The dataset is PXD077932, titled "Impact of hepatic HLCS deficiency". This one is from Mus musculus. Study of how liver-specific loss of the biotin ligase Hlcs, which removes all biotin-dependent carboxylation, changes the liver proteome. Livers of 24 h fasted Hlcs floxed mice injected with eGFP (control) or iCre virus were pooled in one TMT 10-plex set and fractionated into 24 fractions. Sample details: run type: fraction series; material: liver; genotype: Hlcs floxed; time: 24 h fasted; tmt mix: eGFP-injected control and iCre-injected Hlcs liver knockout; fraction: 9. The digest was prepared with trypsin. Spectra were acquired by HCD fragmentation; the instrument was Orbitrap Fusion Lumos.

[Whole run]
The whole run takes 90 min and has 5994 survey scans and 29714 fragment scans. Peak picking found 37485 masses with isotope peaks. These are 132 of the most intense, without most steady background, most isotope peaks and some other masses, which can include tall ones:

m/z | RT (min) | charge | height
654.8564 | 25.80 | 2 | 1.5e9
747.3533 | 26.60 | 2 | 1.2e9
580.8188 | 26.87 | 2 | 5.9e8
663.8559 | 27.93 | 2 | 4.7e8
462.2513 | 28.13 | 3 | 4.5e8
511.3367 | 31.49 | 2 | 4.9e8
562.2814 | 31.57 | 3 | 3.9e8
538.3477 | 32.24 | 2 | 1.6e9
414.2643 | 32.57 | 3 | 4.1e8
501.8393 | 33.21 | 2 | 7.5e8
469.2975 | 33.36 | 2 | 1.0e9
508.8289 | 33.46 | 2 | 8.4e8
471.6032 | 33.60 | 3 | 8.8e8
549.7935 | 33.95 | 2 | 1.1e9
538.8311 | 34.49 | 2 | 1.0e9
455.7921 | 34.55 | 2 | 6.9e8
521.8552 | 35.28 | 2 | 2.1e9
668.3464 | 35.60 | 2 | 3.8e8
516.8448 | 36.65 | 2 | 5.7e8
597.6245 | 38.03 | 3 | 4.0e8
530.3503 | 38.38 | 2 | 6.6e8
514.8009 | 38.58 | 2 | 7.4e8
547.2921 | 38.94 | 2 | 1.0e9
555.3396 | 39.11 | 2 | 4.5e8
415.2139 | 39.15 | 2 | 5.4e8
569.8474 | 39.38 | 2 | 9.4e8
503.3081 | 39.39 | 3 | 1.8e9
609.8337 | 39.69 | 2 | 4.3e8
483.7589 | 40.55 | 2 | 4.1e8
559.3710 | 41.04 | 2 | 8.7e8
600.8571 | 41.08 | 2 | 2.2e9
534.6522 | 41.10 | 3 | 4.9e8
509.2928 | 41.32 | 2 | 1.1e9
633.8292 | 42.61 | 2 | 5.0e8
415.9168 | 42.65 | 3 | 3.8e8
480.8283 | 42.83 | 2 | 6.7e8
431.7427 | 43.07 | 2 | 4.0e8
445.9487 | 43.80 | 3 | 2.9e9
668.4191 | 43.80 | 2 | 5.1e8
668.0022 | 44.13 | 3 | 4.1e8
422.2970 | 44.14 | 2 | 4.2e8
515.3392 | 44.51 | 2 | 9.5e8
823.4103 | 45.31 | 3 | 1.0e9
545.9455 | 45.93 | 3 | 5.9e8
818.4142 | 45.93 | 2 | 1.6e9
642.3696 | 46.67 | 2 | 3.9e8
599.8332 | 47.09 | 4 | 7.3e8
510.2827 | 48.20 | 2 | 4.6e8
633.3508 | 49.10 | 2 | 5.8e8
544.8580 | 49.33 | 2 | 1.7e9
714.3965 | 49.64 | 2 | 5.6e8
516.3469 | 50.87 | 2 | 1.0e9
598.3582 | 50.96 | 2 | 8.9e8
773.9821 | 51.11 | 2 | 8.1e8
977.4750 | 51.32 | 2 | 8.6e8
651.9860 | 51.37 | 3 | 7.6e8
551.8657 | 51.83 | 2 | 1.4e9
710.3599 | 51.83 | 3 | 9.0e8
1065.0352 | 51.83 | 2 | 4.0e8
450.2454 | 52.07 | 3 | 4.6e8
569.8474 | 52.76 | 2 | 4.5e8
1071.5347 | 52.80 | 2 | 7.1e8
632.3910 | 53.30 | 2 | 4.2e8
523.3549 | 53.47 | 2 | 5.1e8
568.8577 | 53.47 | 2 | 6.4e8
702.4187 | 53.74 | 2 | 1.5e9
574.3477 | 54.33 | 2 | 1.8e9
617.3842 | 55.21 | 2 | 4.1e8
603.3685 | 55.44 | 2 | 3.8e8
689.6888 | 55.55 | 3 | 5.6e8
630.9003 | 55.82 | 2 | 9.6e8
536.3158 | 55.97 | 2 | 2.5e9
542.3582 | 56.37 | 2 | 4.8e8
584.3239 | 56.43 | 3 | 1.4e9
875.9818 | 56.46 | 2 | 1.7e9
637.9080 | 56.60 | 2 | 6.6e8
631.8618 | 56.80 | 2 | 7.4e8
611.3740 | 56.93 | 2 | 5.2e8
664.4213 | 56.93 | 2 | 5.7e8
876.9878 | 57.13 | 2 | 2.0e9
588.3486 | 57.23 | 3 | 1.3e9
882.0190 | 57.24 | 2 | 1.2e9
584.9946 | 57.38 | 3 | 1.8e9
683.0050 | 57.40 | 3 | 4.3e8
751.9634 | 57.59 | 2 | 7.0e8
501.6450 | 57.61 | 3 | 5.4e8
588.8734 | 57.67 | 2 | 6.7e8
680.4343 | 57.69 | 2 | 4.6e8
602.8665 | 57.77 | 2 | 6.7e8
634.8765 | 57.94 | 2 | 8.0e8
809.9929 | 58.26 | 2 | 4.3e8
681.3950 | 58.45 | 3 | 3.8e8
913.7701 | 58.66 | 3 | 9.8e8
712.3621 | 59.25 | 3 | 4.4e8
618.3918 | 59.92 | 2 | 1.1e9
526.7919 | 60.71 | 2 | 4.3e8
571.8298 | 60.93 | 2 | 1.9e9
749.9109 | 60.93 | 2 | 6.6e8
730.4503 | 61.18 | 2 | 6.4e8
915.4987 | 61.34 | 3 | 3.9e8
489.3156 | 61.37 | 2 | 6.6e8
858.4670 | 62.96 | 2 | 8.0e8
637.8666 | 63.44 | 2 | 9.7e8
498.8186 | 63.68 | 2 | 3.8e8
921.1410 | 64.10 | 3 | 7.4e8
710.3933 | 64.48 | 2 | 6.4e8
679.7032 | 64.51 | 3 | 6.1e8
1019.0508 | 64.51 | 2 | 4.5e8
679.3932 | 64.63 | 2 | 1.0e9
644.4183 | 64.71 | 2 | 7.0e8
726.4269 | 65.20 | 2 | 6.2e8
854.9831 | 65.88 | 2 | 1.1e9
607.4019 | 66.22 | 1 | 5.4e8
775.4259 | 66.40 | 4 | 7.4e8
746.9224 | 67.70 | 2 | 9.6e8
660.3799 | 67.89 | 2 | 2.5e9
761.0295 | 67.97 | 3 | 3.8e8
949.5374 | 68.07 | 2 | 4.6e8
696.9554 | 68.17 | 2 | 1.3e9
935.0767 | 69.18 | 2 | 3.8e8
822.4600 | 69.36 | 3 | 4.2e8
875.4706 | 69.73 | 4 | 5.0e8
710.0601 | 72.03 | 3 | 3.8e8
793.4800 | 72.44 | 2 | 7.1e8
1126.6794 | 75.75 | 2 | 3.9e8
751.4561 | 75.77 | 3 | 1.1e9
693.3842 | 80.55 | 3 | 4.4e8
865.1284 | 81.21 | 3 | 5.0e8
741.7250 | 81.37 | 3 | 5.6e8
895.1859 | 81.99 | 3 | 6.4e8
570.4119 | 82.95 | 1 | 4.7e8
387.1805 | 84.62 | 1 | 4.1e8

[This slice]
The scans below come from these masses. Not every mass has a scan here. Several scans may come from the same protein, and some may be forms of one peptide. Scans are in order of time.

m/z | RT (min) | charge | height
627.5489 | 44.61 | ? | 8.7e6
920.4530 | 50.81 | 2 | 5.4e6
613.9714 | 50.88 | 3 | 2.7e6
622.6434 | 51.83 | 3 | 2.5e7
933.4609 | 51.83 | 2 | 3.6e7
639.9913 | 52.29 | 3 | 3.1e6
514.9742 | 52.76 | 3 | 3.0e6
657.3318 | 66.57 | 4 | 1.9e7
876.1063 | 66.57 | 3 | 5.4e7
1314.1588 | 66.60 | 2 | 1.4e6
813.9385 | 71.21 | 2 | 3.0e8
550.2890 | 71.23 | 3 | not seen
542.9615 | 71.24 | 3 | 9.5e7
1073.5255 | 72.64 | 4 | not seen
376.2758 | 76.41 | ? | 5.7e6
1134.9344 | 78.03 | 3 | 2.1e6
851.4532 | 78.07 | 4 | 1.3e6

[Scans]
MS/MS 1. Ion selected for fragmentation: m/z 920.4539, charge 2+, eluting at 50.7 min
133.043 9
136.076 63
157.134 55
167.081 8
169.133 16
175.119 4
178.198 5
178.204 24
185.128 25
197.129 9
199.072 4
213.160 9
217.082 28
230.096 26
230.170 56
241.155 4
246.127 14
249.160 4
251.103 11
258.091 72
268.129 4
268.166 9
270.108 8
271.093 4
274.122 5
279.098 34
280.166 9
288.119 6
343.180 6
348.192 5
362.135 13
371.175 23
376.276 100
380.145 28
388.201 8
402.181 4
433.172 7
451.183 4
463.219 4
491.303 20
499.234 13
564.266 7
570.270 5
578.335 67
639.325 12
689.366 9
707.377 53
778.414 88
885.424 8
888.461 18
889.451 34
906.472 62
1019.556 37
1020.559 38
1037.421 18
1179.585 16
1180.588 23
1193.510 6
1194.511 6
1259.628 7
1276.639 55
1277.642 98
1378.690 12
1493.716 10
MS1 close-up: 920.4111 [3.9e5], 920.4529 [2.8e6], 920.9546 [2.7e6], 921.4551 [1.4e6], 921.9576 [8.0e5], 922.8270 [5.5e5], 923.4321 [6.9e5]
Peak labels:
ion	m/z
y1	376.276
y2	491.303
y3	578.335
y4	707.377
y5	778.414
y6	906.472
y7	1019.556
y8	1179.585
y9	1276.639
b2	185.128
b3	348.192
b4	463.219
b5	564.266
y4-H2O	689.366
y6-H2O	888.461
y6-NH3	889.451
a2	157.134
internal DT-H2O	199.072
internal DT	217.082
internal PC[Carbamidomethyl]-CO	230.096
internal C[Carbamidomethyl]I-CO	246.127
internal YD-CO	251.103
internal PC[Carbamidomethyl]	258.091
internal AES-H2O	270.108
internal C[Carbamidomethyl]I	274.122
internal YD	279.098
internal AES	288.119
internal YDT-H2O	362.135
internal PC[Carbamidomethyl]I	371.175
internal YDT	380.145
internal C[Carbamidomethyl]IQ	402.181
internal PC[Carbamidomethyl]IQ	499.234
internal PC[Carbamidomethyl]IQA	570.270
imm(C(cam))	133.043
imm(Y)	136.076
whole tag	230.170
y7 iso1	1020.559
y8 iso1	1180.588
ID: AIYDTPC[Carbamidomethyl]IQAESDK[TMT6plex]
Assignment confidence: 99%
Other candidates: none in contention
From: 26S proteasome non-ATPase regulatory subunit 12 (Psmd12, Q9D8W5)

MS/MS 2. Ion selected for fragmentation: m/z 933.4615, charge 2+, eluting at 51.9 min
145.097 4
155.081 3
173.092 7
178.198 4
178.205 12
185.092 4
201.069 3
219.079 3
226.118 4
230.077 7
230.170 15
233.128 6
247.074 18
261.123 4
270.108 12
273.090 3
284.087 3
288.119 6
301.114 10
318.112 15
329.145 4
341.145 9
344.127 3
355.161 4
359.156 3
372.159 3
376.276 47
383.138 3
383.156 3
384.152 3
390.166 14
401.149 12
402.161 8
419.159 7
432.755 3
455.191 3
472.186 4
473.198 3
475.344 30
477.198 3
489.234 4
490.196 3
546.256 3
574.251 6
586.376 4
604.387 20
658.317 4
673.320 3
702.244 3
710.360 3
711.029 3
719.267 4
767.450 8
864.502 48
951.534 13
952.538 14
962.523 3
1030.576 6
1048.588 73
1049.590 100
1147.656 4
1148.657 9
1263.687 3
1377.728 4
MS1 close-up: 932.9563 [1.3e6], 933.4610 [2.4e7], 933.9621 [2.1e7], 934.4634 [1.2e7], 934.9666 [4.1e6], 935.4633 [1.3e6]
Peak labels:
ion	m/z
y1	376.276
y2	475.344
y3	604.387
y4	767.450
y5	864.502
y6	951.534
y7	1048.588
y8	1147.656
b2	247.074
b3	318.112
b4	419.159
b5	490.196
b7	719.267
y3-H2O	586.376
y7-H2O	1030.576
b4-H2O	401.149
b5-H2O	472.186
b7-NH3	702.244
a2	219.079
internal AT-CO	145.097
internal AT-H2O	155.081
internal AT	173.092
internal PS	185.092
internal ND	230.077
internal PY-CO	233.128
internal PY	261.123
internal DAT-H2O	270.108
internal DAT	288.119
internal AND	301.114
internal NDV	329.145
internal DATA	359.156
internal PYE	390.166
internal TAND	402.161
internal SPYE	477.198
internal PYEV	489.234
internal PSPYE	574.251
internal PSPYEV	673.320
whole tag	230.170
y6 iso1	952.538
ID: MDATANDVPSPYEVK[TMT6plex]
Assignment confidence: 99%
Other candidates: none in contention
From: Protein disulfide-isomerase A3 (Pdia3, P27773)

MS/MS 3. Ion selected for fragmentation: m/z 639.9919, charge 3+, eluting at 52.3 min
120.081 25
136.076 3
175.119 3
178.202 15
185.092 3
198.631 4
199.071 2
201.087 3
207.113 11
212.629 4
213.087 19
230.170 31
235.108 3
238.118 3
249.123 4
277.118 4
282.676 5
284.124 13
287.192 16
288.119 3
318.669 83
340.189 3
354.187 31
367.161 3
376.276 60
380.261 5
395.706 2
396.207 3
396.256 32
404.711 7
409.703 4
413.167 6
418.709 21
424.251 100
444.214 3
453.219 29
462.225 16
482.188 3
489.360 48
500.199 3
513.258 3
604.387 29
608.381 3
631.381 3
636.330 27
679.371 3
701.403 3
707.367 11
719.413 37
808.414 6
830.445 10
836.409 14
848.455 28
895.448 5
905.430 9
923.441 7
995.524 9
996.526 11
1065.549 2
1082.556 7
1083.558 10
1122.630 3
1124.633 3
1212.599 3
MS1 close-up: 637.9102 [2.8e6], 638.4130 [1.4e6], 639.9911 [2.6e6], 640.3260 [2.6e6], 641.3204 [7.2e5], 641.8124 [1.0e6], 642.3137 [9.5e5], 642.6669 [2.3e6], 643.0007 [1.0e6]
Peak labels:
ion	m/z
y1	376.276
y2	489.360
y3	604.387
y4	719.413
y5	848.455
y6	995.524
y7	1082.556
b1	287.192
b2	424.251
b2++	212.629
b4	636.330
b4++	318.669
b5	707.367
b5++	354.187
b6	836.409
b6++	418.709
b7	923.441
b7++	462.225
y4-H2O	701.403
y5-H2O	830.445
b6-H2O++	409.703
b7-H2O	905.430
b7-H2O++	453.219
a2	396.256
a5	679.371
a6	808.414
a7	895.448
internal PD-CO	185.092
internal AE	201.087
internal SF-CO	207.113
internal PD	213.087
internal SF	235.108
internal FE-CO	249.123
internal FE	277.118
internal PDA	284.124
internal AES	288.119
internal PDAE	413.167
internal PDAES	500.199
imm(F)	120.081
whole tag	230.170
y6 iso1	996.526
ID: [TMT6plex]-GHPDAESFEDDLK[TMT6plex]
Assignment confidence: 99%
Other candidates: none in contention
From: Methylenetetrahydrofolate reductase (NADPH) (Mthfr, Q9WU20)

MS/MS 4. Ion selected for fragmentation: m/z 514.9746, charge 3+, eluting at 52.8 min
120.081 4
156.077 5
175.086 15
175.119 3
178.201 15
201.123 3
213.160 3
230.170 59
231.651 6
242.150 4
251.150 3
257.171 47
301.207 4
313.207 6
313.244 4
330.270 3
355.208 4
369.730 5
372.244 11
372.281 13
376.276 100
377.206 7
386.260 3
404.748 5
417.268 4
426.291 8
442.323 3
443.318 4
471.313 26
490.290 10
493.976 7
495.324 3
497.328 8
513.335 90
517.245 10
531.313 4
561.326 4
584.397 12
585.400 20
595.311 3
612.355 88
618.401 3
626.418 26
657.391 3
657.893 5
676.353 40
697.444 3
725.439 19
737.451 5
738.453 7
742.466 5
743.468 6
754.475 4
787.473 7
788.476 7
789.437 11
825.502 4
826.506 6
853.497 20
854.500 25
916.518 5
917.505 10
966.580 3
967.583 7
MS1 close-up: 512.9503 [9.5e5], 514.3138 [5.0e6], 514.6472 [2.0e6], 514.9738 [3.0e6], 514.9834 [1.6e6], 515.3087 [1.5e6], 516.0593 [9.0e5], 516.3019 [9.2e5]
Peak labels:
ion	m/z
y1	376.276
y2	513.335
y2++	257.171
y3	626.418
y4	754.475
b1	377.206
b2	490.290
b3	561.326
b4	676.353
b5	789.437
y2-H2O	495.324
y4-NH3	737.451
b2-CH4SO	426.291
b3-CH4SO	497.328
b4-CH4SO	612.355
b5-CH4SO	725.439
b6-CH4SO	853.497
b7-CH4SO	966.580
internal LQ	242.150
internal LH	251.150
whole tag	230.170
ID: [TMT6plex]-M[Oxidation]IADLQLHK[TMT6plex]
Assignment confidence: 99%
Other candidates: none in contention
From: Pantothenate kinase 1 (Pank1, Q8K4K6)

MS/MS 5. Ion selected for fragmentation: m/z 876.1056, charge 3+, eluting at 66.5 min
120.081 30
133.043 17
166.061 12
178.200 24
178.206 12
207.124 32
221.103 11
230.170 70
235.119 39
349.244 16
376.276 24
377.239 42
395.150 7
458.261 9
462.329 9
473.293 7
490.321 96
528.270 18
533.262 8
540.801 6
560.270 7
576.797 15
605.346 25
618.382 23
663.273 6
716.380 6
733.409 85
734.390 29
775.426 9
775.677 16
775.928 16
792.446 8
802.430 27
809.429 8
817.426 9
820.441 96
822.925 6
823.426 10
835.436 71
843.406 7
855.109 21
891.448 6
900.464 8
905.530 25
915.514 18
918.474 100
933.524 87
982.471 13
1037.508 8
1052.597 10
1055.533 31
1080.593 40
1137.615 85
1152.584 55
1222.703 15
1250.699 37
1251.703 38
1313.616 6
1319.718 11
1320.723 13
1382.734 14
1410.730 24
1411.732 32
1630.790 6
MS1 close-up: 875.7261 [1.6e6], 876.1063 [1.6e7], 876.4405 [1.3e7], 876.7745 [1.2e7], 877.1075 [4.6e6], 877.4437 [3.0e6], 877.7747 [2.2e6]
Peak labels:
ion	m/z
y1	376.276
y3	605.346
y4	734.390
y5	835.436
y6	982.471
y7++	560.270
b1	377.239
b2	490.321
b3	618.382
b4	733.409
b5	820.441
b6	933.524
b7	1080.593
b8	1137.615
b9	1250.699
b10	1410.730
b12++	822.925
y2-NH3	473.293
y5-H2O	817.426
y6-CH4SO	918.474
y7-CH4SO	1055.533
y7-CH4SO++	528.270
y8-CH4SO	1152.584
b4-NH3	716.380
b5-H2O	802.430
b6-H2O	915.514
a1	349.244
a2	462.329
a5	792.446
a6	905.530
a7	1052.597
a9	1222.703
a10	1382.734
internal PH-CO	207.124
internal PH	235.119
internal C[Carbamidomethyl]PH	395.150
imm(F)	120.081
imm(C(cam))	133.043
whole tag	230.170
b12++ iso1	823.426
b9 iso1	1251.703
b10 iso1	1411.732
ID: [TMT6plex]-FIQDSIFGLC[Carbamidomethyl]PHM[Oxidation]TEDNK[TMT6plex]
Assignment confidence: 99%
Other candidates: none in contention
From: Protein disulfide-isomerase A3 (Pdia3, P27773)

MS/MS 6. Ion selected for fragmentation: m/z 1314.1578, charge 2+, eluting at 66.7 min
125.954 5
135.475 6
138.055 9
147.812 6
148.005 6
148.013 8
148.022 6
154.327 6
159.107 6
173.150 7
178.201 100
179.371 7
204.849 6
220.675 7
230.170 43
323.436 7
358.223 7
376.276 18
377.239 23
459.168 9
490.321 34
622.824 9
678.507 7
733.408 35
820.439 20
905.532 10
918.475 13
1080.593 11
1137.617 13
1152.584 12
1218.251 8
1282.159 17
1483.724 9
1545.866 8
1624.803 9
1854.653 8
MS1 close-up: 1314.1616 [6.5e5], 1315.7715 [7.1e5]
Peak labels:
ion	m/z
y1	376.276
b1	377.239
b2	490.321
b4	733.408
b5	820.439
b7	1080.593
b8	1137.617
y6-CH4SO	918.475
y8-CH4SO	1152.584
whole tag	230.170
ID: [TMT6plex]-FIQDSIFGLC[Carbamidomethyl]PHM[Oxidation]TEDNK[TMT6plex] at M+1
Assignment confidence: 85%
Other candidates: none in contention
From: Protein disulfide-isomerase A3 (Pdia3, P27773)

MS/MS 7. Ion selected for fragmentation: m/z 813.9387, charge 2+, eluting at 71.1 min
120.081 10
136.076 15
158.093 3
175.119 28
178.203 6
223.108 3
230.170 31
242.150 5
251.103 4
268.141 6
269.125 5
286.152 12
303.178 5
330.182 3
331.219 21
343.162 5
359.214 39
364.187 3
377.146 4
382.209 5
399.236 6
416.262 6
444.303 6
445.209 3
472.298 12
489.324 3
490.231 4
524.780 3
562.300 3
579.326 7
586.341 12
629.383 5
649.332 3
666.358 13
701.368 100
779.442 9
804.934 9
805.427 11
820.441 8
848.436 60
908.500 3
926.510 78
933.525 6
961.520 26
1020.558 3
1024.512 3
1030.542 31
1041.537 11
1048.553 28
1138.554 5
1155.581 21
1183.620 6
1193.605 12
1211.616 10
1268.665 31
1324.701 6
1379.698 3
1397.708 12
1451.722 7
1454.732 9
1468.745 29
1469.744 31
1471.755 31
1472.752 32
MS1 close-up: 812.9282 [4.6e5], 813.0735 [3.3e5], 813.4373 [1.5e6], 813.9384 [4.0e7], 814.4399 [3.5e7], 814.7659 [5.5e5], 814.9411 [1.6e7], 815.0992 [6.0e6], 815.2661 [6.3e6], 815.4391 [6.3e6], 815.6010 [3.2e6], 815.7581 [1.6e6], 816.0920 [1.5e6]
Peak labels:
ion	m/z
y1	175.119
y2	303.178
y3	416.262
y4	579.326
y5	666.358
y6	779.442
y7	926.510
y8	1041.537
y9	1155.581
y10	1268.665
b1	359.214
b2	472.298
b3	586.341
b4	701.368
b5	848.436
b6	961.520
b7	1048.553
b8	1211.616
b9	1324.701
y1-NH3	158.093
y2-NH3	286.152
y3-NH3	399.236
y4-NH3	562.300
y5-NH3	649.332
y7-H2O	908.500
y8-NH3	1024.512
y9-NH3	1138.554
b7-H2O	1030.542
b8-H2O	1193.605
a1	331.219
a2	444.303
a5	820.441
a6	933.525
a7	1020.558
a8	1183.620
p-H2O++	804.934
p-NH3++	805.427
internal SY-CO	223.108
internal LQ	242.150
internal SY	251.103
internal LND	343.162
internal ISY	364.187
internal NDF	377.146
internal LNDF	490.231
imm(F)	120.081
imm(Y)	136.076
whole tag	230.170
ID: [TMT6plex]-ELNDFISYLQR
Assignment confidence: 99%
Other candidates: none in contention
From: Protein disulfide-isomerase A3 (Pdia3, P27773)

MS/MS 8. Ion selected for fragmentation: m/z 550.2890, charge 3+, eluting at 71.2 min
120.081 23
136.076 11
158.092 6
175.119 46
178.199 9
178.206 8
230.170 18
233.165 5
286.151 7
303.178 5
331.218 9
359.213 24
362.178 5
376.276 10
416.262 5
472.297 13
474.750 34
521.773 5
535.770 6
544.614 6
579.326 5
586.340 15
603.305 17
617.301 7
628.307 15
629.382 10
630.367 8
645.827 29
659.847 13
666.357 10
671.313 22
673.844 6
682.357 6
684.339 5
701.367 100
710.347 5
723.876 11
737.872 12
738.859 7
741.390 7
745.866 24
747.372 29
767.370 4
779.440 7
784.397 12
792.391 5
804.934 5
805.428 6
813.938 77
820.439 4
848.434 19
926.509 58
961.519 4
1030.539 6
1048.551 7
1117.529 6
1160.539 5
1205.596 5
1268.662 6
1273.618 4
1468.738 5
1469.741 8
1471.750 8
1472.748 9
Against scan 7, this peptide measures about 21.98 Da heavier. Recurring here: scan 7's b3, y1, y2, y3, y4, y5, y6 and y7.
Peak labels:
ion	m/z
y1	175.119
y2	303.178
y3	416.262
y4	579.326
y5	666.357
y6	779.440
y7	926.509
y10++	645.827
b1	359.213
b2	472.297
b3	586.340
y1-NH3	158.092
y2-NH3	286.151
y9-NH3	1160.539
y10-NH3	1273.618
a1	331.218
p-NH3+++	544.614
imm(F)	120.081
imm(Y)	136.076
whole tag	230.170
ID: [TMT6plex]-ELNDFISYLQR with a sodium ion in place of a proton (+21.982 Da); the site is not settled
Assignment confidence: 90%
Other candidates: none in contention
From: Protein disulfide-isomerase A3 (Pdia3, P27773)

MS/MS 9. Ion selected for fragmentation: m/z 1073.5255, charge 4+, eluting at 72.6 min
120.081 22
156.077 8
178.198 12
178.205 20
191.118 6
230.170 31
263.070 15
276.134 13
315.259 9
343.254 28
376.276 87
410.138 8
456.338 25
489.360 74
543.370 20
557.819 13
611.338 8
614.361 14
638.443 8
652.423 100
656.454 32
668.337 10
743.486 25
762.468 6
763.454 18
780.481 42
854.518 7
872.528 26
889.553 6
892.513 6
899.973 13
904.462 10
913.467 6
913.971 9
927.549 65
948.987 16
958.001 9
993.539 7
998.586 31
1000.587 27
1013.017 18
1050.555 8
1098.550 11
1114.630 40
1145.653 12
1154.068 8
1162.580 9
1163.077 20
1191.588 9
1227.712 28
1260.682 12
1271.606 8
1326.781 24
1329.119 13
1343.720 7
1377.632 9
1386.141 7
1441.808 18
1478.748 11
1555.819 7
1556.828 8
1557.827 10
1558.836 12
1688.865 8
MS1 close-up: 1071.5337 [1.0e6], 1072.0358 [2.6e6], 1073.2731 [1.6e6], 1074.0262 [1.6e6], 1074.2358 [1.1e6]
Peak labels:
ion	m/z
y1	376.276
y2	489.360
y3	652.423
y4	780.481
y5	927.549
y6	998.586
y7	1145.653
y8	1260.682
b1	343.254
b2	456.338
b3	543.370
b4	656.454
b5	743.486
b6	872.528
b7	1000.587
b8	1114.630
b9	1227.712
b10	1326.781
b11	1441.808
b13	1688.865
b14++	913.467
b15++	948.987
b16++	1013.017
b18++	1098.550
b19++	1162.580
y4-H2O	762.468
y4-NH3	763.454
y9-CH4SO	1343.720
b4-H2O	638.443
b6-H2O	854.518
b14-H2O++	904.462
b19-NH3++	1154.068
a1	315.259
internal M[Oxidation]D	263.070
internal FQ	276.134
internal M[Oxidation]DF	410.138
imm(F)	120.081
whole tag	230.170
b14++ iso1	913.971
b19++ iso1	1163.077
ID: [TMT6plex]-LISLSEQNLVDC[Carbamidomethyl]SHAQGNQGC[Carbamidomethyl]N[Deamidated]GGLM[Oxidation]DFAFQYIK[TMT6plex] at M+1
Assignment confidence: 60%
Other candidates: [TMT6plex]-LISLSEQNLVDC[Carbamidomethyl]SHAQGNQGC[Carbamidomethyl]NGGLM[Oxidation]DFAFQYIK[TMT6plex] at M+2 (prob. 15%); [TMT6plex]-LISLSEQNLVDC[Carbamidomethyl]SHAQGNQ[Deamidated]GC[Carbamidomethyl]NGGLM[Oxidation]DFAFQYIK[TMT6plex] at M+1 (prob. 10%)
The 1 Da shift has two readings: isotope or deamidation.
From: Procathepsin L (Ctsl, P06797)

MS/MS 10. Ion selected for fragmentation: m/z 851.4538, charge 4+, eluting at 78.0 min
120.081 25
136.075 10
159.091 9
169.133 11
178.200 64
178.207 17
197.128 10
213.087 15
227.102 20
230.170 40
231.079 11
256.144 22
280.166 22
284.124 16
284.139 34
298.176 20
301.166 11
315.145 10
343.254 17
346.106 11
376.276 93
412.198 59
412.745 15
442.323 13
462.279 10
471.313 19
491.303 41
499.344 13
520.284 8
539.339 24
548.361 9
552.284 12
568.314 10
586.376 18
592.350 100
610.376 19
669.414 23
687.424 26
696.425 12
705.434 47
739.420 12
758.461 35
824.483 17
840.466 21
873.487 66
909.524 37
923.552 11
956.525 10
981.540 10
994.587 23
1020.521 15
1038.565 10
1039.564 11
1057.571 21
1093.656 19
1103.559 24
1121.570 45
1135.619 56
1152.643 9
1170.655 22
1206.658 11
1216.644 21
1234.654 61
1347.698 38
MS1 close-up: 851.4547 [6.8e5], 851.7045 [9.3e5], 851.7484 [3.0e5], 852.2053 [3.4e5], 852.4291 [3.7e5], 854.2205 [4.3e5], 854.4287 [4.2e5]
Peak labels:
ion	m/z
y1	376.276
y2	491.303
y3	592.350
y4	705.434
y6	909.524
y7	1038.565
y8	1135.619
y8++	568.314
y10	1347.698
b1	343.254
b2	442.323
b3	499.344
b4	586.376
b5	687.424
b6	758.461
b7	873.487
b8	1020.521
b9	1121.570
b10	1234.654
b5-H2O	669.414
b8-CH4SO	956.525
b9-CH4SO	1057.571
b9-H2O	1103.559
b10-CH4SO	1170.655
b10-H2O	1216.644
a10	1206.658
internal PV-CO	169.133
internal PV	197.128
internal PD	213.087
internal PE	227.102
internal PW-CO	256.144
internal PVT-H2O	280.166
internal PEG	284.124
internal PW	284.139
internal PVT	298.176
internal WQ	315.145
internal PWQ	412.198
imm(F)	120.081
imm(W)	159.091
whole tag	230.170
y7 iso1	1039.564
ID: [TMT6plex]-LVGSTADM[Oxidation]TLPWQPVTLPDPEGFLTDK[TMT6plex]
Assignment confidence: 99%
Other candidates: none in contention
From: Interferon regulatory factor 3 (Irf3, P70671)

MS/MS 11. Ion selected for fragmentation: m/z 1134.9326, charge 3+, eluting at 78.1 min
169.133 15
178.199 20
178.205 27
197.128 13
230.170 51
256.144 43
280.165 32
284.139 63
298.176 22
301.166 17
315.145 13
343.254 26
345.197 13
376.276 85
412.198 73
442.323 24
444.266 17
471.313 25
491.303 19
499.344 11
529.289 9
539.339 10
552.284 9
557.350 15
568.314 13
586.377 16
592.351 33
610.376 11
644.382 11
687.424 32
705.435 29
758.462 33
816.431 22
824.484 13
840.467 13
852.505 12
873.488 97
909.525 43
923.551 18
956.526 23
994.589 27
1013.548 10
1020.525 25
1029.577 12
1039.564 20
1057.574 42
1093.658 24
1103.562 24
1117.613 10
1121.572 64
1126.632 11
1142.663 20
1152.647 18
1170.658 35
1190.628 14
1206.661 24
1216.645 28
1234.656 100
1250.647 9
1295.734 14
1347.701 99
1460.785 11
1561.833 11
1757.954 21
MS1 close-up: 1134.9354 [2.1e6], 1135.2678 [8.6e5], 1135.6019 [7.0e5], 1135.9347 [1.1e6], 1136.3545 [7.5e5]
Same neutral mass as scan 10, at another charge and at about the same time. The peaks in common include scan 10's b10, y1, y2, y3, y4, y6, y8++ and y10.
Peak labels:
ion	m/z
y1	376.276
y2	491.303
y3	592.351
y4	705.435
y5	852.505
y6	909.525
y8++	568.314
y9	1250.647
y10	1347.701
y11	1460.785
y12	1561.833
y14	1757.954
b1	343.254
b2	442.323
b3	499.344
b4	586.377
b5	687.424
b6	758.462
b7	873.488
b8	1020.525
b9	1121.572
b10	1234.656
y8-H2O	1117.613
b8-CH4SO	956.526
b9-CH4SO	1057.574
b9-H2O	1103.562
b10-CH4SO	1170.658
b10-H2O	1216.645
a10	1206.661
internal PV-CO	169.133
internal PV	197.128
internal PW-CO	256.144
internal PVT-H2O	280.165
internal PW	284.139
internal PVT	298.176
internal WQ	315.145
internal PWQ	412.198
whole tag	230.170
ID: [TMT6plex]-LVGSTADM[Oxidation]TLPWQPVTLPDPEGFLTDK[TMT6plex]
Assignment confidence: 99%
Other candidates: none in contention
From: Interferon regulatory factor 3 (Irf3, P70671)

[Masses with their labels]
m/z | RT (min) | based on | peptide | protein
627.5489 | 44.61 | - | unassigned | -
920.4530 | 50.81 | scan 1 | AIYDTPC[Carbamidomethyl]IQAESDK[TMT6plex] | Psmd12
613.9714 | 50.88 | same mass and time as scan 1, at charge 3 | AIYDTPC[Carbamidomethyl]IQAESDK[TMT6plex] | Psmd12
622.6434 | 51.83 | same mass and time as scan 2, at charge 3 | MDATANDVPSPYEVK[TMT6plex] | Pdia3
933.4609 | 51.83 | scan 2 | MDATANDVPSPYEVK[TMT6plex] | Pdia3
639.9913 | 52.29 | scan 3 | [TMT6plex]-GHPDAESFEDDLK[TMT6plex] | Mthfr
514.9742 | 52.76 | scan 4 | [TMT6plex]-M[Oxidation]IADLQLHK[TMT6plex] | Pank1
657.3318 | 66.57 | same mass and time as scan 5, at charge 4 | [TMT6plex]-FIQDSIFGLC[Carbamidomethyl]PHM[Oxidation]TEDNK[TMT6plex] | Pdia3
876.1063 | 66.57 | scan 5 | [TMT6plex]-FIQDSIFGLC[Carbamidomethyl]PHM[Oxidation]TEDNK[TMT6plex] | Pdia3
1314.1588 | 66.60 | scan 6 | [TMT6plex]-FIQDSIFGLC[Carbamidomethyl]PHM[Oxidation]TEDNK[TMT6plex] at M+1 | Pdia3
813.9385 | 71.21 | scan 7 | [TMT6plex]-ELNDFISYLQR | Pdia3
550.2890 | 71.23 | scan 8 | [TMT6plex]-ELNDFISYLQR and a sodium ion in place of a proton (+21.982 Da), position not fixed by the fragments | Pdia3
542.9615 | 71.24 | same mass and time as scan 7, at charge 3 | [TMT6plex]-ELNDFISYLQR | Pdia3
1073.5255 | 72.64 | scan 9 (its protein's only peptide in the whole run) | [TMT6plex]-LISLSEQNLVDC[Carbamidomethyl]SHAQGNQGC[Carbamidomethyl]N[Deamidated]GGLM[Oxidation]DFAFQYIK[TMT6plex] at M+1 (uncertain) | Ctsl (rests on one peptide)
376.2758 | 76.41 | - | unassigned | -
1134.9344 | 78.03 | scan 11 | [TMT6plex]-LVGSTADM[Oxidation]TLPWQPVTLPDPEGFLTDK[TMT6plex] | Irf3
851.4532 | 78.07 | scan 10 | [TMT6plex]-LVGSTADM[Oxidation]TLPWQPVTLPDPEGFLTDK[TMT6plex] | Irf3

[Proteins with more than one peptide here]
- Scans 2, 5, 6, 7 and 8: 3 peptides of Protein disulfide-isomerase A3 (Pdia3, P27773). These scans cover residues 235-252, 434-448 and 472-482 of its 505 residues.